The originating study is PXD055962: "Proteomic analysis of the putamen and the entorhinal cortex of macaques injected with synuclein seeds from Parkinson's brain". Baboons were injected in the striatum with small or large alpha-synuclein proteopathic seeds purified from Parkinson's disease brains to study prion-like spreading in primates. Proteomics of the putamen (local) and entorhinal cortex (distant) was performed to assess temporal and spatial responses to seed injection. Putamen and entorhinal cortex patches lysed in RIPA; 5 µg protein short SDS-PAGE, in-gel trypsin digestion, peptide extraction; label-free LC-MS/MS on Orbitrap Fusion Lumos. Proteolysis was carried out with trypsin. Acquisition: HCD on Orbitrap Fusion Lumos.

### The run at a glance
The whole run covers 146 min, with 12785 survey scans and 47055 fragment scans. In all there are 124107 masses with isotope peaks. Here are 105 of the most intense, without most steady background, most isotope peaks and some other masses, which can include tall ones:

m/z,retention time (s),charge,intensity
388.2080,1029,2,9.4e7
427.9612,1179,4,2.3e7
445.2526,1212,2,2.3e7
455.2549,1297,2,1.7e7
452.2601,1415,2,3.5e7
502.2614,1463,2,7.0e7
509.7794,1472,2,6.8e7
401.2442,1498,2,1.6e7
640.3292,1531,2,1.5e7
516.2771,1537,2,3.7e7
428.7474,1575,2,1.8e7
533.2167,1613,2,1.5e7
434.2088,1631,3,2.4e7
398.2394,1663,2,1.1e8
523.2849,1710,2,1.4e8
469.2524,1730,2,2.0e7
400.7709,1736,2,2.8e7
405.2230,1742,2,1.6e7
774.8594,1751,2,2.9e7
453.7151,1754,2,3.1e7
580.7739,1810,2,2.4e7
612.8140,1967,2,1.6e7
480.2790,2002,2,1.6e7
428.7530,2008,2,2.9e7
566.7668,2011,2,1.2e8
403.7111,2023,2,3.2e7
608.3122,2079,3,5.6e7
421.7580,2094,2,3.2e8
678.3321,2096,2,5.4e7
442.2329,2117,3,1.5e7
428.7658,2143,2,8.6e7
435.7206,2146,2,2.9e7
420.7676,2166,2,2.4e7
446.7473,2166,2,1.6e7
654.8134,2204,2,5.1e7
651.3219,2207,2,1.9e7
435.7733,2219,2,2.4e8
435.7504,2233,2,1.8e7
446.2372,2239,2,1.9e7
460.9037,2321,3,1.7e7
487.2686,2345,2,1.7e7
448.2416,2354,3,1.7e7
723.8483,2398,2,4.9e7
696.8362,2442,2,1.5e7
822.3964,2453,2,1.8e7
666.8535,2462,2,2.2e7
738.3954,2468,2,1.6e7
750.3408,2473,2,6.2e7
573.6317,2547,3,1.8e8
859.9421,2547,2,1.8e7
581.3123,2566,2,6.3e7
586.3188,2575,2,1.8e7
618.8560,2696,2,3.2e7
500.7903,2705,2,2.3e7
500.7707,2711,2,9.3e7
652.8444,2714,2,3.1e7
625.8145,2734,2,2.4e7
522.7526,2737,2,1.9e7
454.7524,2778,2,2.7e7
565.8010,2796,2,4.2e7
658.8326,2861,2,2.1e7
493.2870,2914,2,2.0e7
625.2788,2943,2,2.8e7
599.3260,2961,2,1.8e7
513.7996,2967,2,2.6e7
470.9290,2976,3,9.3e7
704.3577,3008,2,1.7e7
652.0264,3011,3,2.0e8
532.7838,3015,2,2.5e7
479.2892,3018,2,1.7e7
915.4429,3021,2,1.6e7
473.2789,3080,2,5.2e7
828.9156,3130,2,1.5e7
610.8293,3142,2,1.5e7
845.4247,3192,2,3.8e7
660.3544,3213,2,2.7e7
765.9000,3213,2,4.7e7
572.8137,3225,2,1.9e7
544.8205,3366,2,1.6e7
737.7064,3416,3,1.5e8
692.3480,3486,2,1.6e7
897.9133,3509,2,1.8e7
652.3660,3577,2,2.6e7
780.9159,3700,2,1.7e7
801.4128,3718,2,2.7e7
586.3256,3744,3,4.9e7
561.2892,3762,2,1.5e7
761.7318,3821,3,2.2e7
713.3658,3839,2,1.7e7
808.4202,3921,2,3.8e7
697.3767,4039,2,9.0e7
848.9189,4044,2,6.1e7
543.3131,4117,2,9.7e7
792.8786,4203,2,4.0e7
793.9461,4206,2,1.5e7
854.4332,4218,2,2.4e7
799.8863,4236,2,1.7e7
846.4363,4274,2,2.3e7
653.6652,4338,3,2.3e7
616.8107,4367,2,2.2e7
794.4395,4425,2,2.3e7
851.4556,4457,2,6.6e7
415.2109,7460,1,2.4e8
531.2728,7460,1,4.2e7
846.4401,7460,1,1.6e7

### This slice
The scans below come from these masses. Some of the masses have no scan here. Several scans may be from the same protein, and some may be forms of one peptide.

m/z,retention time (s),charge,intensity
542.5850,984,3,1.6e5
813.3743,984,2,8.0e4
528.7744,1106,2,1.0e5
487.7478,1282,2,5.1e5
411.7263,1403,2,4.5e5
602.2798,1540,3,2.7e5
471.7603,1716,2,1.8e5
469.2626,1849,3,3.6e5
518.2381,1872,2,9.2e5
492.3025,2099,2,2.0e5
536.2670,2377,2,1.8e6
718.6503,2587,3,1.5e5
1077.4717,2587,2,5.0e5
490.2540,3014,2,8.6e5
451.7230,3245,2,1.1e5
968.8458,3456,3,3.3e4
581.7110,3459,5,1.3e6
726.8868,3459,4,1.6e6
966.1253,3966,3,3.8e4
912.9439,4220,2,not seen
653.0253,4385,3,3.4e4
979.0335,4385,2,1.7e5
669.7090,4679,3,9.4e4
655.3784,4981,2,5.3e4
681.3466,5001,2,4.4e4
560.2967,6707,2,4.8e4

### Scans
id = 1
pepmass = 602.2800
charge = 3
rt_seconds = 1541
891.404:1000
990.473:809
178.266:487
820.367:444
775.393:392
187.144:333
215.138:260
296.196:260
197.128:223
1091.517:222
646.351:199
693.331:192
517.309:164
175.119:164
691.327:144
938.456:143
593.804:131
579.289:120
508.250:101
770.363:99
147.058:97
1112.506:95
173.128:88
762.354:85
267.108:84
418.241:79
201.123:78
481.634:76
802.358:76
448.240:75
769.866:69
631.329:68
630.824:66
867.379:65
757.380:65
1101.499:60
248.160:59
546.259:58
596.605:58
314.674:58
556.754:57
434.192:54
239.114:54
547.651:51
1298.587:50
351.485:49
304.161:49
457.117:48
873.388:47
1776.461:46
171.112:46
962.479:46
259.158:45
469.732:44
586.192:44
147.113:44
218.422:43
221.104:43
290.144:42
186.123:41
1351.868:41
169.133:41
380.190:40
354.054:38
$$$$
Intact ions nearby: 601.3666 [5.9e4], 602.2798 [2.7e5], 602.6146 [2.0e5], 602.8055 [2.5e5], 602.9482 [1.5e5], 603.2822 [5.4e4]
Peptide: HELQANC[Propionamide]YEEVKDR (90%)
From: Cofilin 1 (A0A096P5B3, Papio anubis)
Fragment annotation: 175.119: y1, 239.114: a2, 259.158: y4²⁺, 267.108: b2, 290.144: y2, 314.674: y5-H2O²⁺, 380.190: b3, 418.241: y3, 434.192: b7²⁺, 469.732: y7²⁺, 508.250: b4, 517.309: y4, 556.754: y8²⁺, 579.289: b5, 596.605: p-NH3³⁺, 646.351: y5, 693.331: b6, 757.380: y6-H2O, 769.866: y12²⁺, 770.363: y12²⁺ 13C, 775.393: y6, 867.379: b7, 938.456: y7, 1112.506: y8

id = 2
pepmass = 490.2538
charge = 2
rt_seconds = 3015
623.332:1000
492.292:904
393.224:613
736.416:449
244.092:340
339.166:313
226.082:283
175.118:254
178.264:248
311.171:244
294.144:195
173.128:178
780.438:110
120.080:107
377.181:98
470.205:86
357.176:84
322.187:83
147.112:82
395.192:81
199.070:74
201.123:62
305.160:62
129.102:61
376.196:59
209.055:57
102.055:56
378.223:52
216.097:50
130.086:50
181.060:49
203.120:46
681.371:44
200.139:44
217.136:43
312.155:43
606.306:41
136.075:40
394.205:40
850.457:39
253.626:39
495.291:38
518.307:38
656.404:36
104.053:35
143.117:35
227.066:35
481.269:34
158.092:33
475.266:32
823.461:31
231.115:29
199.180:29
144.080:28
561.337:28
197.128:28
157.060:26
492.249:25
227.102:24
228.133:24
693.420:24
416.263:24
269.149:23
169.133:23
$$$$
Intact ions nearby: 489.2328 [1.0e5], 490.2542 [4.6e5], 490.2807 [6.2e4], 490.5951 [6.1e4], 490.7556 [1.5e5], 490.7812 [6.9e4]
Peptide: ENIMVAFR (99%)
From: Aquaporin-4 (CHST9, A0A2I3MT76, Papio anubis)
Fragment annotation: 102.055: a1, 104.053: immonium M, 120.080: immonium F, 158.092: y1-NH3, 175.118: y1, 200.139: int. NI-CO, 203.120: int. MV-CO, 216.097: a2, 226.082: b2-H2O, 227.066: b2-NH3, 228.133: int. NI, 231.115: int. MV, 244.092: b2, 305.160: y2-NH3, 322.187: y2, 339.166: b3-H2O, 357.176: b3, 376.196: y3-NH3, 393.224: y3, 470.205: b4-H2O, 475.266: y4-NH3, 492.292: y4, 606.306: y5-NH3, 623.332: y5, 736.416: y6, 850.457: y7

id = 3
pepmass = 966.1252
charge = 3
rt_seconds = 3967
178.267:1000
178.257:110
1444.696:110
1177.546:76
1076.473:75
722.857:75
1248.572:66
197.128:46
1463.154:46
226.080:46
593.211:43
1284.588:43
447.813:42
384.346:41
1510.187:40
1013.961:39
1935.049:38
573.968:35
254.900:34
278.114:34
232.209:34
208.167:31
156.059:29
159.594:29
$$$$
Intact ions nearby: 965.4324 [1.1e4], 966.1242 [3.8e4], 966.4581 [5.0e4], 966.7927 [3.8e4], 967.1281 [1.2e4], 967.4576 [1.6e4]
Peptide: no peptide assigned

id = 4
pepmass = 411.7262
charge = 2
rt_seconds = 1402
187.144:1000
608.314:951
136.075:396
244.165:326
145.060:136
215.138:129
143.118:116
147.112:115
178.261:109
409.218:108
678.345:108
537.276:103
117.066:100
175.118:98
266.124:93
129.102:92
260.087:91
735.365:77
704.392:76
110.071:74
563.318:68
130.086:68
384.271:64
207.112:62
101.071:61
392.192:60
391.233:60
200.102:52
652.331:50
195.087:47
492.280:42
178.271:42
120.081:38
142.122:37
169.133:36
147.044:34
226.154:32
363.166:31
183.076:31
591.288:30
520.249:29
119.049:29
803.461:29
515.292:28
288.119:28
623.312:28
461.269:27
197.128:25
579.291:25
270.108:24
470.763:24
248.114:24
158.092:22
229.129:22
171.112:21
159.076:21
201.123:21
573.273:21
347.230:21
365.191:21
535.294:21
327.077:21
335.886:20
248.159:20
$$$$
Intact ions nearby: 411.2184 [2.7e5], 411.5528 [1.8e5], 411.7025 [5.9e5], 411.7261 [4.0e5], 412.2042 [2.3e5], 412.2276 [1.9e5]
Peptide: TIAQYAR (98%)
From: Alpha-1,4 glucan phosphorylase (PYGM, B0CM64, Papio anubis)
Fragment annotation: 101.071: immonium Q, 136.075: immonium Y, 158.092: y1-NH3, 175.118: y1, 187.144: a2, 197.128: b2-H2O, 200.102: int. AQ, 215.138: b2, 229.129: y2-NH3, 363.166: int. AQY, 392.192: y3-NH3, 409.218: y3, 520.249: y4-NH3, 537.276: y4, 591.288: y5-NH3, 608.314: y5

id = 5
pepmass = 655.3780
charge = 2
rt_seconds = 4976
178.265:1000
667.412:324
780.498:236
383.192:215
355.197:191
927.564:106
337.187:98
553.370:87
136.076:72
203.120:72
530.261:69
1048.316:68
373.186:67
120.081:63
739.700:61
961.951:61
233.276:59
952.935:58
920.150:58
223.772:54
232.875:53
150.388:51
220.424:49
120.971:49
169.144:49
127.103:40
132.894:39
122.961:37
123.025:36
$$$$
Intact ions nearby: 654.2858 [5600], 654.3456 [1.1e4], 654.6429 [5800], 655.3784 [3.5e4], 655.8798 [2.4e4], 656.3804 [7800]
Peptide: [Gln->pyro-Glu]-QGTIFLGGPPLVK (90%)
From: Methylcrotonoyl-CoA carboxylase beta chain, mitochondrial (MCCC2, A0A096NBM9, Papio anubis)
Fragment annotation: 120.081: immonium F, 355.197: a4, 383.192: b4, 530.261: b5, 553.370: y5, 667.412: y7, 780.498: y8, 927.564: y9

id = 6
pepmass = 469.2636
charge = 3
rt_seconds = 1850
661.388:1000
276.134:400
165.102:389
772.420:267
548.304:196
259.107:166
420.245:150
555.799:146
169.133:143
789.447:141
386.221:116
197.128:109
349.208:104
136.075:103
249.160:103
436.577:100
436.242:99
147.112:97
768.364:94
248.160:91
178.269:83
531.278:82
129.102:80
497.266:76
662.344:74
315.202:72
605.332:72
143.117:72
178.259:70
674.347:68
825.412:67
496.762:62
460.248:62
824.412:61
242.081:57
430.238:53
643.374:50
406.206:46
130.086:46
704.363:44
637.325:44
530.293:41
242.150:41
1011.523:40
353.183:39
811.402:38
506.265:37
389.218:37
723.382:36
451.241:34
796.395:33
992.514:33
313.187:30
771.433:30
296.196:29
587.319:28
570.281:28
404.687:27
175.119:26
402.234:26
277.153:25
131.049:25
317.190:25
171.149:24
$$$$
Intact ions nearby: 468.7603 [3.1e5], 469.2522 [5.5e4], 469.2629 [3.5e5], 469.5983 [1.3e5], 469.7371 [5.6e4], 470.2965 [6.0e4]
Peptide: VPVVSLHSTGNPAK (99%)
From: Dipeptidyl peptidase like 10 (DPP10, A0A2I3N9R2, Papio anubis)
Fragment annotation: 129.102: y1-H2O, 130.086: y1-NH3, 147.112: y1, 169.133: a2, 197.128: b2, 296.196: b3, 315.202: y3, 406.206: y8²⁺, 436.242: y13³⁺, 436.577: y13³⁺ 13C, 506.265: y10²⁺, 555.799: y11²⁺, 587.319: y6, 605.332: y12²⁺, 674.347: y7, 811.402: y8, 1011.523: y10
Likely co-fragmented peptide: FQLQATTK [z=2] - 248.160: y2, 276.134: b2, 349.208: y3, 389.218: b3, 420.245: y4, 548.304: y5, 661.388: y6, 789.447: y7

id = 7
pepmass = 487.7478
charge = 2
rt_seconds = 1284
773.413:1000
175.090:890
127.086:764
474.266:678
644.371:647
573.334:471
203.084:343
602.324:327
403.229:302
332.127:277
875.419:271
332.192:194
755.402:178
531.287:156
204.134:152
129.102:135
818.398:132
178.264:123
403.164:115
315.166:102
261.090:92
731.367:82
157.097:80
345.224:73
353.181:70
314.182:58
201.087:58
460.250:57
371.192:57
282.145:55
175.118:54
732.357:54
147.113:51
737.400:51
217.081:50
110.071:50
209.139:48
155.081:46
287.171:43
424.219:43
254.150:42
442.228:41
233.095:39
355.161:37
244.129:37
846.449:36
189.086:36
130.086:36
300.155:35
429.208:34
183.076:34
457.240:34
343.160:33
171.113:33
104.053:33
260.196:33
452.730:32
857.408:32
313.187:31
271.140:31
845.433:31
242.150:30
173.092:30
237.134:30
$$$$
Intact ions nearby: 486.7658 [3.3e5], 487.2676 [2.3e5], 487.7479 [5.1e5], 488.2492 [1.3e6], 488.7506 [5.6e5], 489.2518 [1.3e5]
Peptide: VGSEAADVAR (99%)
From: A kinase-anchoring proteins AKAP-5 and AKAP-12 calmodulin (CaM)-binding domain-containing protein (A0A8I5MYZ9, Papio anubis)
Fragment annotation: 129.102: a2, 157.097: b2, 175.118: y1, 244.129: b3, 345.224: y3, 355.161: b4-H2O, 429.208: y9-H2O²⁺, 460.250: y4, 531.287: y5, 602.324: y6, 731.367: y7, 818.398: y8, 857.408: y9-H2O, 875.419: y9

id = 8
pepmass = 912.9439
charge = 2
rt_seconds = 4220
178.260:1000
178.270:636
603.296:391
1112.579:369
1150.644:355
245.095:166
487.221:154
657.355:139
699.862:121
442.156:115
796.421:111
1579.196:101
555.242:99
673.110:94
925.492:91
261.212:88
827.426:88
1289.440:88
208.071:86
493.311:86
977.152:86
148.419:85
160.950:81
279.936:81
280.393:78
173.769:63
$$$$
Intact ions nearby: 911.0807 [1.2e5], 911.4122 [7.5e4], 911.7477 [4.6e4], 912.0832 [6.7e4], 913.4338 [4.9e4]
Peptide: [Gln->pyro-Glu]-QSENISAPPVLSEDIDK (60%)
From: RAVE complex protein Rav1 C-terminal domain-containing protein (A0A8I5NC54, Papio anubis), if the peptide is right
Fragment annotation: 442.156: b4, 555.242: b5, 1112.579: y10

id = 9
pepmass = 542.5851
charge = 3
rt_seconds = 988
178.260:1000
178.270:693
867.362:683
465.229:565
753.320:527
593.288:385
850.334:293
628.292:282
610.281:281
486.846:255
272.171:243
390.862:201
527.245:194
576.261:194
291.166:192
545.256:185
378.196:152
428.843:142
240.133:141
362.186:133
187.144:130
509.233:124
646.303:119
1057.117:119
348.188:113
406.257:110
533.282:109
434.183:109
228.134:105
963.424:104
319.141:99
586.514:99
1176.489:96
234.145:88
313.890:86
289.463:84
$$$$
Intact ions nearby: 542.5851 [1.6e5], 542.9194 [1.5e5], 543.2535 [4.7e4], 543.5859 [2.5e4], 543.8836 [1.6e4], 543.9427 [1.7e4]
Peptide: EKDTATLNC[Carbamidomethyl]QSSGSK (99%)
From: Cell adhesion molecule 3 (A0A096NQF2, Papio anubis)
Fragment annotation: 228.134: int. LN, 234.145: y2, 240.133: b2-H2O, 291.166: y3, 378.196: y4, 434.183: y8²⁺, 465.229: y5, 527.245: b5-H2O, 545.256: b5, 576.261: y6-NH3, 593.288: y6, 628.292: b6-H2O, 646.303: b6, 753.320: y7, 850.334: y8-NH3, 867.362: y8, 963.424: y9-NH3

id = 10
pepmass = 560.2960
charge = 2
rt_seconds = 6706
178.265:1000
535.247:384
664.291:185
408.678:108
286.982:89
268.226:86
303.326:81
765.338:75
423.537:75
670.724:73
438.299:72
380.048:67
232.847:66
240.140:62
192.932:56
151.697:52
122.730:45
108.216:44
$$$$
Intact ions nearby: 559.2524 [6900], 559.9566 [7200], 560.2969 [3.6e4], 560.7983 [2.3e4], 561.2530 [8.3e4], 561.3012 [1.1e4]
Peptide: QIFPVLDC[Carbamidomethyl]K (35%)
From: ATP-dependent RNA helicase SUPV3L1, mitochondrial (SUPV3L1, A0A096P4Z8, Papio anubis), if the peptide is right
Fragment annotation: 535.247: y4

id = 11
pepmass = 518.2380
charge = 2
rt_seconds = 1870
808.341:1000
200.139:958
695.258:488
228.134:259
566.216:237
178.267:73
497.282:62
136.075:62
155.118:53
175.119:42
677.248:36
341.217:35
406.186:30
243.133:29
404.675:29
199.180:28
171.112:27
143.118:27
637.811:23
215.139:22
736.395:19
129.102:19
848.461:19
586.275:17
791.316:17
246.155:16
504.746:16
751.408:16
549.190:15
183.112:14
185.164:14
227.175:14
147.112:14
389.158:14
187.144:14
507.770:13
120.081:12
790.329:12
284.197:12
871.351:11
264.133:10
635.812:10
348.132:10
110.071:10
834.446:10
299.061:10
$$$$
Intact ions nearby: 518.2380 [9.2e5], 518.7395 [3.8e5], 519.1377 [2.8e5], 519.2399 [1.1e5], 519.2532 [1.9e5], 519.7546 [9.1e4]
Peptide: [Carbamidomethyl]-GLLEC[Carbamidomethyl]C[Carbamidomethyl]AR (65%)
From: Myelin proteolipid protein (PLP1, A0A096NXY6, Papio anubis), if the peptide is right
Fragment annotation: 175.119: y1, 199.180: int. LL-CO, 200.139: a2, 215.139: int. LE-CO, 227.175: int. LL, 228.134: b2, 243.133: int. LE, 246.155: y2, 341.217: b3, 348.132: y5²⁺, 389.158: y3-NH3, 404.675: y6²⁺, 406.186: y3, 549.190: y4-NH3, 566.216: y4, 677.248: y5-H2O, 695.258: y5, 791.316: y6-NH3, 808.341: y6

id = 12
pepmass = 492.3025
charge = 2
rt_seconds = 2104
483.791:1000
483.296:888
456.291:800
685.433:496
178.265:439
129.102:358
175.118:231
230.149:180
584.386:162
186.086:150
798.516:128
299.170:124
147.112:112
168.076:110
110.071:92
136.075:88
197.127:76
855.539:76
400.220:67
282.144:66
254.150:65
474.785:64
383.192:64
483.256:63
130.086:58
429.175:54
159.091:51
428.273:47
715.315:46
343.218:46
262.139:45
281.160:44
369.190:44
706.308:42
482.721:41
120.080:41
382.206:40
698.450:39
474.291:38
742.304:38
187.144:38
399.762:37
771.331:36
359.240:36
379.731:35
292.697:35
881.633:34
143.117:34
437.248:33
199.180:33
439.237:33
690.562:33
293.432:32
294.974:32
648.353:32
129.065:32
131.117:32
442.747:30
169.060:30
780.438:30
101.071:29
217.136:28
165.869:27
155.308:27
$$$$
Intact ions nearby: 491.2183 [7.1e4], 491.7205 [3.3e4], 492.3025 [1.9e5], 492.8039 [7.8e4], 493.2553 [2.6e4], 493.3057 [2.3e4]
Peptide: GAGLVQAVLR (90%)
From: GTPase Era, mitochondrial (ERAL1, A0A096P3F0, Papio anubis)
Fragment annotation: 101.071: a2, 129.065: b2, 168.076: b3-H2O, 175.118: y1, 186.086: b3, 281.160: b4-H2O, 299.170: b4, 343.218: y6²⁺, 399.762: y7²⁺, 428.273: y8²⁺, 483.296: p-H2O²⁺, 483.791: p-NH3²⁺, 685.433: y6, 798.516: y7, 855.539: y8

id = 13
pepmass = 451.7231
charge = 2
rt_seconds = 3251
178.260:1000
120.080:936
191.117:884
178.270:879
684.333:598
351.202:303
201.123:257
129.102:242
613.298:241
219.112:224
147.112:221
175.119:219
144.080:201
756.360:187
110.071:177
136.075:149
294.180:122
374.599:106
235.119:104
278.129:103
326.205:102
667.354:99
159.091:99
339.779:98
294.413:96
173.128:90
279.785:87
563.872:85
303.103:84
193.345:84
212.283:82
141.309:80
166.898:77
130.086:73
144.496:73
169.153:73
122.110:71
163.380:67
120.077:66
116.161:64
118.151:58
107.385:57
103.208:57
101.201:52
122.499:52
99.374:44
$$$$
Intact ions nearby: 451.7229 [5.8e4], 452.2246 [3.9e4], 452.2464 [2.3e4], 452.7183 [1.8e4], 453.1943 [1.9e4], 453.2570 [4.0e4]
Peptide: AFAFDGFK (99%)
From: Ryanodine receptor 2 (RYR2, A0A2I3MCG7, Papio anubis)
Fragment annotation: 120.080: immonium F, 129.102: y1-H2O, 130.086: y1-NH3, 147.112: y1, 191.117: a2, 219.112: b2, 294.180: y2, 351.202: y3, 613.298: y5, 684.333: y6

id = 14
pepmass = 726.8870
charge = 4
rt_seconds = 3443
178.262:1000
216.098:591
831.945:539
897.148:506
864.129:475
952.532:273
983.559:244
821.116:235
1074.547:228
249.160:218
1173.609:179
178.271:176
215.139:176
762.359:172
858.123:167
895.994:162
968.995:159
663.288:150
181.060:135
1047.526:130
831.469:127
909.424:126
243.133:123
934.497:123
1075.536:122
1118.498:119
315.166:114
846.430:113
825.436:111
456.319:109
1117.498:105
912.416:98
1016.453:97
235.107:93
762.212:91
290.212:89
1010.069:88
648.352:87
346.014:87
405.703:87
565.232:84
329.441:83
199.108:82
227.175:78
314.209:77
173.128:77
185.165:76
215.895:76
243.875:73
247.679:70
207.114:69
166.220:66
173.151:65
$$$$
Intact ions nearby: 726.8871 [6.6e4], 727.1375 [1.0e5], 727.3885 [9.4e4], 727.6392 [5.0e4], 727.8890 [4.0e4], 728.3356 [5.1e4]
Peptide: SQVETDDLILKPGVVHVIDIDRGEEK (90%)
From: Aquaporin-4 (CHST9, A0A2I3MT76, Papio anubis)
Fragment annotation: 216.098: b2, 315.166: b3, 648.352: y23⁴⁺, 821.116: y22³⁺, 831.945: y15²⁺, 846.430: y7, 864.129: y23³⁺, 895.994: y16²⁺, 897.148: y24³⁺, 952.532: y17²⁺, 1074.547: y9, 1173.609: y10

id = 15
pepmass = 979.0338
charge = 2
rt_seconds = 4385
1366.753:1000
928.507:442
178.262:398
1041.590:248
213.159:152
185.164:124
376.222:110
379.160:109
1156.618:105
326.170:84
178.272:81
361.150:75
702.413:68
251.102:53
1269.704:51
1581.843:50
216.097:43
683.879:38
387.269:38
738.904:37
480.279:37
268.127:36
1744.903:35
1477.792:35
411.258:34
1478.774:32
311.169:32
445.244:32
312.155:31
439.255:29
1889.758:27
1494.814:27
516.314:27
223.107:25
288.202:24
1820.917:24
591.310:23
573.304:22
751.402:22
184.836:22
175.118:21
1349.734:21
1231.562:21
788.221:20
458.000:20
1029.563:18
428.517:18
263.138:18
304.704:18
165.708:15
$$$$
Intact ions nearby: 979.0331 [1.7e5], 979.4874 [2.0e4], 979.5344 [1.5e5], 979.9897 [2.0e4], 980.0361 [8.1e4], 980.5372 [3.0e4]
Peptide: LVYSQPLDLPESVEVIR (99%)
From: RAVE complex protein Rav1 C-terminal domain-containing protein (A0A8I5NC54, Papio anubis)
Fragment annotation: 175.118: y1, 185.164: a2, 213.159: b2, 216.097: int. SQ, 223.107: int. YS-CO, 251.102: int. YS, 263.138: int. VY, 288.202: y2, 326.170: int. PLD, 361.150: int. YSQ-H2O, 376.222: b3, 379.160: int. YSQ, 387.269: y3, 439.255: int. PLDL, 445.244: b4-H2O, 516.314: y4, 573.304: b5-H2O, 591.310: b5, 683.879: y12²⁺, 702.413: y6, 738.904: y13-H2O²⁺, 928.507: y8, 1029.563: b9, 1041.590: y9, 1156.618: y10, 1269.704: y11, 1349.734: y12-NH3, 1366.753: y12, 1477.792: y13-NH3, 1494.814: y13, 1581.843: y14, 1744.903: y15

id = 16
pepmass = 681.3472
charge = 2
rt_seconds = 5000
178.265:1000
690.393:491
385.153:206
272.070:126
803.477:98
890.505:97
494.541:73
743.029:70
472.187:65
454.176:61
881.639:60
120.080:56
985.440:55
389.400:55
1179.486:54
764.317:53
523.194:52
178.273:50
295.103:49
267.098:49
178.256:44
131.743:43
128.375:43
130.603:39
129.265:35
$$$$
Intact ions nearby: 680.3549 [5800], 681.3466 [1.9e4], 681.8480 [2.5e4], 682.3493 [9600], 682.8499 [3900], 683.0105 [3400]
Peptide: C[Carbamidomethyl]Q[Ammonia-loss]LSSLPGTIFR (40%)
From: Reticulon 4 receptor like 2 (RTN4RL2, A0A2I3MG41, Papio anubis), if the peptide is right
Fragment annotation: 120.080: immonium F, 272.070: b2, 385.153: b3, 454.176: b4-H2O, 472.187: b4, 690.393: y6, 803.477: y7, 890.505: y8

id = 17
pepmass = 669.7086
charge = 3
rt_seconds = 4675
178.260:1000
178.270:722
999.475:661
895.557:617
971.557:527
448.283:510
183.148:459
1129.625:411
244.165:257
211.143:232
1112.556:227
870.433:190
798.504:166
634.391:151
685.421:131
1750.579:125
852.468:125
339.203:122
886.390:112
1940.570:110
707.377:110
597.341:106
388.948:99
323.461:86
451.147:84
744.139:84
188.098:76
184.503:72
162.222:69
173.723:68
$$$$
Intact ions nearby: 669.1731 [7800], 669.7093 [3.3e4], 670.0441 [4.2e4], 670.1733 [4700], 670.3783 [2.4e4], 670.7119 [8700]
Peptide: ILHIDDYELPLQLSLPK (90%)
From: Dipeptidyl peptidase like 10 (DPP10, A0A2I3N9R2, Papio anubis)
Fragment annotation: 244.165: y2, 339.203: int. PLQ, 448.283: y8²⁺, 685.421: y6, 707.377: b6, 798.504: y7, 870.433: b7, 895.557: y8, 999.475: b8, 1112.556: b9

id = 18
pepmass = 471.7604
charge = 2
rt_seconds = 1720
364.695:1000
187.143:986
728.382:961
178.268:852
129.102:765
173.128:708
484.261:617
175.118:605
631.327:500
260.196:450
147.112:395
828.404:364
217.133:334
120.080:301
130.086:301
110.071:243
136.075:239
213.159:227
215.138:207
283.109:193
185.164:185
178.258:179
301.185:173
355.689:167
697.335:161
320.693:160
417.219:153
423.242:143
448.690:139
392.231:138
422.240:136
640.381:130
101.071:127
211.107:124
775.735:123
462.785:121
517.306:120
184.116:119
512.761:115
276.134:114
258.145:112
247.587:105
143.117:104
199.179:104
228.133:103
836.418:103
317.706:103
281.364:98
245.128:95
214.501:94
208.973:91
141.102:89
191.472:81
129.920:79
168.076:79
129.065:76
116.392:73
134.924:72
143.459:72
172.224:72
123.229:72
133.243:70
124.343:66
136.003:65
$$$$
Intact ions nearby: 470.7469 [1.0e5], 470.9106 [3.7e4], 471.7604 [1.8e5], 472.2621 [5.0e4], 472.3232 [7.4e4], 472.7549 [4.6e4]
Peptide: TLPFTAHR (95%)
From: ADP-ribosylation factor GTPase-activating protein 1 (ARFGAP1, A0A2I3MLM4, Papio anubis)
Fragment annotation: 110.071: immonium H, 120.080: immonium F, 175.118: y1, 187.143: a2, 215.138: b2, 355.689: y6-H2O²⁺, 364.695: y6²⁺, 484.261: y4, 631.327: y5, 728.382: y6

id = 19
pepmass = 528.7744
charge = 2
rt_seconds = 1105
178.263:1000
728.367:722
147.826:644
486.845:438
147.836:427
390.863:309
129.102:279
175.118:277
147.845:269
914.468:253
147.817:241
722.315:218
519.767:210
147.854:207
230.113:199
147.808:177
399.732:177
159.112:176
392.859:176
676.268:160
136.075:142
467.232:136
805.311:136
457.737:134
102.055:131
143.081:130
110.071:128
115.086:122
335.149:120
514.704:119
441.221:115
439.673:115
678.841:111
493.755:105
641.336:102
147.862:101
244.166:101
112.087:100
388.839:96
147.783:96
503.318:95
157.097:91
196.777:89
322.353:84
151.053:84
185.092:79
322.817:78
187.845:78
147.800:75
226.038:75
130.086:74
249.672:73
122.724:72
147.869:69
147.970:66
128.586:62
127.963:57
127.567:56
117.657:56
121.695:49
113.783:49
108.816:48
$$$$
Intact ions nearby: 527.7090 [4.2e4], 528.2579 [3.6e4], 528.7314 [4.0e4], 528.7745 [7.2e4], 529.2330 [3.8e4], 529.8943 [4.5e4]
Peptide: AASVSSLHER (99%)
From: plus-end-directed kinesin ATPase (KIF1A, A0A096MVN4, Papio anubis)
Fragment annotation: 102.055: immonium E, 110.071: immonium H, 112.087: immonium R-NH3, 115.086: a2, 143.081: b2, 175.118: y1, 230.113: b3, 441.221: y3, 457.737: y8²⁺, 519.767: p-H2O²⁺, 641.336: y5, 728.367: y6, 914.468: y8

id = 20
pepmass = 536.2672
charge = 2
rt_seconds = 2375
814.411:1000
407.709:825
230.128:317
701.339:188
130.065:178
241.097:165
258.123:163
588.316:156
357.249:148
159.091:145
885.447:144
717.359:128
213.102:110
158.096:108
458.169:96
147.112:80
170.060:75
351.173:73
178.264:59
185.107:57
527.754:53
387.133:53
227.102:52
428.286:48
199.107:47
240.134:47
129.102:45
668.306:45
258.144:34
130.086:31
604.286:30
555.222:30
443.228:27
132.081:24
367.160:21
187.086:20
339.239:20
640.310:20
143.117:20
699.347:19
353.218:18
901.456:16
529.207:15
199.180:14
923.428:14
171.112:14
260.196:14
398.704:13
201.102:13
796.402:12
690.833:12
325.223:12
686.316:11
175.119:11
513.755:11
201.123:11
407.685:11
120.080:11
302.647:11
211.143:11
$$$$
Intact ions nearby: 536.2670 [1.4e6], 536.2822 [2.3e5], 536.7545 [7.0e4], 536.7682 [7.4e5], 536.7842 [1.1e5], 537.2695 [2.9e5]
Peptide: WAPEC[Carbamidomethyl]APLK (99%)
From: Cofilin 1 (A0A096P5B3, Papio anubis)
Fragment annotation: 129.102: y1-H2O, 130.086: y1-NH3, 147.112: y1, 159.091: immonium W, 199.107: int. PE-CO, 211.143: int. PL, 227.102: int. PE, 230.128: a2, 258.123: b2, 260.196: y2, 339.239: y3-H2O, 357.249: y3, 387.133: int. PEC[Carbamidomethyl], 398.704: y7-H2O²⁺, 407.709: y7²⁺, 428.286: y4, 443.228: y8²⁺, 458.169: int. APEC[Carbamidomethyl], 527.754: p-NH3²⁺, 555.222: int. PEC[Carbamidomethyl]AP, 588.316: y5, 668.306: int. PEC[Carbamidomethyl]APL, 699.347: y6-H2O, 717.359: y6, 796.402: y7-H2O, 814.411: y7, 885.447: y8

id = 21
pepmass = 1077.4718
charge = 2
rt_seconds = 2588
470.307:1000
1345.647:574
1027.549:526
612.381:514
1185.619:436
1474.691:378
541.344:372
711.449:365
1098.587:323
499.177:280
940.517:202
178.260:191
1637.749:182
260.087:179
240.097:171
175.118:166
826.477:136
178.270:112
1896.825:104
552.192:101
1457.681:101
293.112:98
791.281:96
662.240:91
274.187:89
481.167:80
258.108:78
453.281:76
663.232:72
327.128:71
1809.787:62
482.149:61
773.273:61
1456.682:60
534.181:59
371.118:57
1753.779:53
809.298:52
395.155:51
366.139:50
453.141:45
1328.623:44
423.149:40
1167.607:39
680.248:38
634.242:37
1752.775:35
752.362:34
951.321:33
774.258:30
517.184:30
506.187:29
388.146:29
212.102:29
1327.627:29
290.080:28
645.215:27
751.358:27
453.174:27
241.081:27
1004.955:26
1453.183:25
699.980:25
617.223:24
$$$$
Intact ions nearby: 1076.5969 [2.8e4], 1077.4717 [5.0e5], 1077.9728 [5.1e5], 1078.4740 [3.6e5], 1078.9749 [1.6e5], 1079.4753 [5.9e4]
Peptide: EQSGDYEC[Carbamidomethyl]SASNDVAAPVVR (99%)
From: Neurotrimin (NTM, A0A096N7J9, Papio anubis)
Fragment annotation: 175.118: y1, 240.097: b2-H2O, 241.081: b2-NH3, 258.108: b2, 260.087: int. SGD, 274.187: y2, 290.080: int. EC[Carbamidomethyl], 293.112: int. YE, 327.128: b3-H2O, 388.146: int. QSGD, 423.149: int. SGDY, 453.141: int. YEC[Carbamidomethyl], 453.281: y4-NH3, 470.307: y4, 499.177: b5-H2O, 517.184: b5, 541.344: y5, 612.381: y6, 662.240: b6-H2O, 680.248: b6, 711.449: y7, 791.281: b7-H2O, 809.298: b7, 826.477: y8, 940.517: y9, 1027.549: y10, 1098.587: y11, 1167.607: y12-H2O, 1185.619: y12, 1327.627: y13-H2O, 1328.623: y13-NH3, 1345.647: y13, 1456.682: y14-H2O, 1457.681: y14-H2O 13C, 1474.691: y14, 1637.749: y15, 1752.775: y16, 1753.779: y16 13C, 1809.787: y17, 1896.825: y18

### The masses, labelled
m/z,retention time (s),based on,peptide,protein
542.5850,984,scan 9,EKDTATLNC[Carbamidomethyl]QSSGSK,Cell adhesion molecule 3 (A0A096NQF2)
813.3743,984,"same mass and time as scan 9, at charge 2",EKDTATLNC[Carbamidomethyl]QSSGSK,Cell adhesion molecule 3 (A0A096NQF2)
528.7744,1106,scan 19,AASVSSLHER,KIF1A
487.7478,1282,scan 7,VGSEAADVAR,A kinase-anchoring proteins AKAP-5 and AKAP-12 calmodulin (CaM)-binding domain-containing protein (A0A8I5MYZ9)
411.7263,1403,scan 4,TIAQYAR,PYGM
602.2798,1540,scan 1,HELQANC[Propionamide]YEEVKDR,Cofilin 1 (A0A096P5B3)
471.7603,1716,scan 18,TLPFTAHR,ARFGAP1
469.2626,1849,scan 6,VPVVSLHSTGNPAK,DPP10
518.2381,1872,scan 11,[Carbamidomethyl]-GLLEC[Carbamidomethyl]C[Carbamidomethyl]AR (uncertain),"PLP1, if the peptide is right"
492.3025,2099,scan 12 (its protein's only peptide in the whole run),GAGLVQAVLR,ERAL1 (rests on one peptide)
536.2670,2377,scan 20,WAPEC[Carbamidomethyl]APLK,Cofilin 1 (A0A096P5B3)
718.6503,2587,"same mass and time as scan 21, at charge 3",EQSGDYEC[Carbamidomethyl]SASNDVAAPVVR,NTM
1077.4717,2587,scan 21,EQSGDYEC[Carbamidomethyl]SASNDVAAPVVR,NTM
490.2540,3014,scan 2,ENIMVAFR,CHST9
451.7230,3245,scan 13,AFAFDGFK,RYR2
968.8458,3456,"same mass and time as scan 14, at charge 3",SQVETDDLILKPGVVHVIDIDRGEEK,CHST9
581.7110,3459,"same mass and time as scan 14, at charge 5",SQVETDDLILKPGVVHVIDIDRGEEK,CHST9
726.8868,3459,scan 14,SQVETDDLILKPGVVHVIDIDRGEEK,CHST9
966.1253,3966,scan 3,not assigned,-
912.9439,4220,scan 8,[Gln->pyro-Glu]-QSENISAPPVLSEDIDK (uncertain),"RAVE complex protein Rav1 C-terminal domain-containing protein (A0A8I5NC54), if the peptide is right"
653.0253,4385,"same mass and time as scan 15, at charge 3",LVYSQPLDLPESVEVIR,RAVE complex protein Rav1 C-terminal domain-containing protein (A0A8I5NC54)
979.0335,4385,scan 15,LVYSQPLDLPESVEVIR,RAVE complex protein Rav1 C-terminal domain-containing protein (A0A8I5NC54)
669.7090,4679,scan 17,ILHIDDYELPLQLSLPK,DPP10
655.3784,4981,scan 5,[Gln->pyro-Glu]-QGTIFLGGPPLVK,MCCC2
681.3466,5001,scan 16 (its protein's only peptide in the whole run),C[Carbamidomethyl]Q[Ammonia-loss]LSSLPGTIFR (only a guess),"RTN4RL2, if the peptide is right (rests on one peptide)"
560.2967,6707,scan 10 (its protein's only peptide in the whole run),QIFPVLDC[Carbamidomethyl]K (only a guess),"SUPV3L1, if the peptide is right (rests on one peptide)"

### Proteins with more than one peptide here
- Scans 1 and 20: 2 peptides of Cofilin 1 (A0A096P5B3, Papio anubis). These scans cover residues 104-112 and 133-146 of its 166 residues.
- Scans 2 and 14: 2 peptides of Aquaporin-4 (CHST9, A0A2I3MT76, Papio anubis). These scans cover residues 23-30 and 288-313 of its 326 residues.
- Scans 6 and 17: 2 peptides of Dipeptidyl peptidase like 10 (DPP10, A0A2I3N9R2, Papio anubis). These scans cover residues 502-515 and 541-557 of its 800 residues.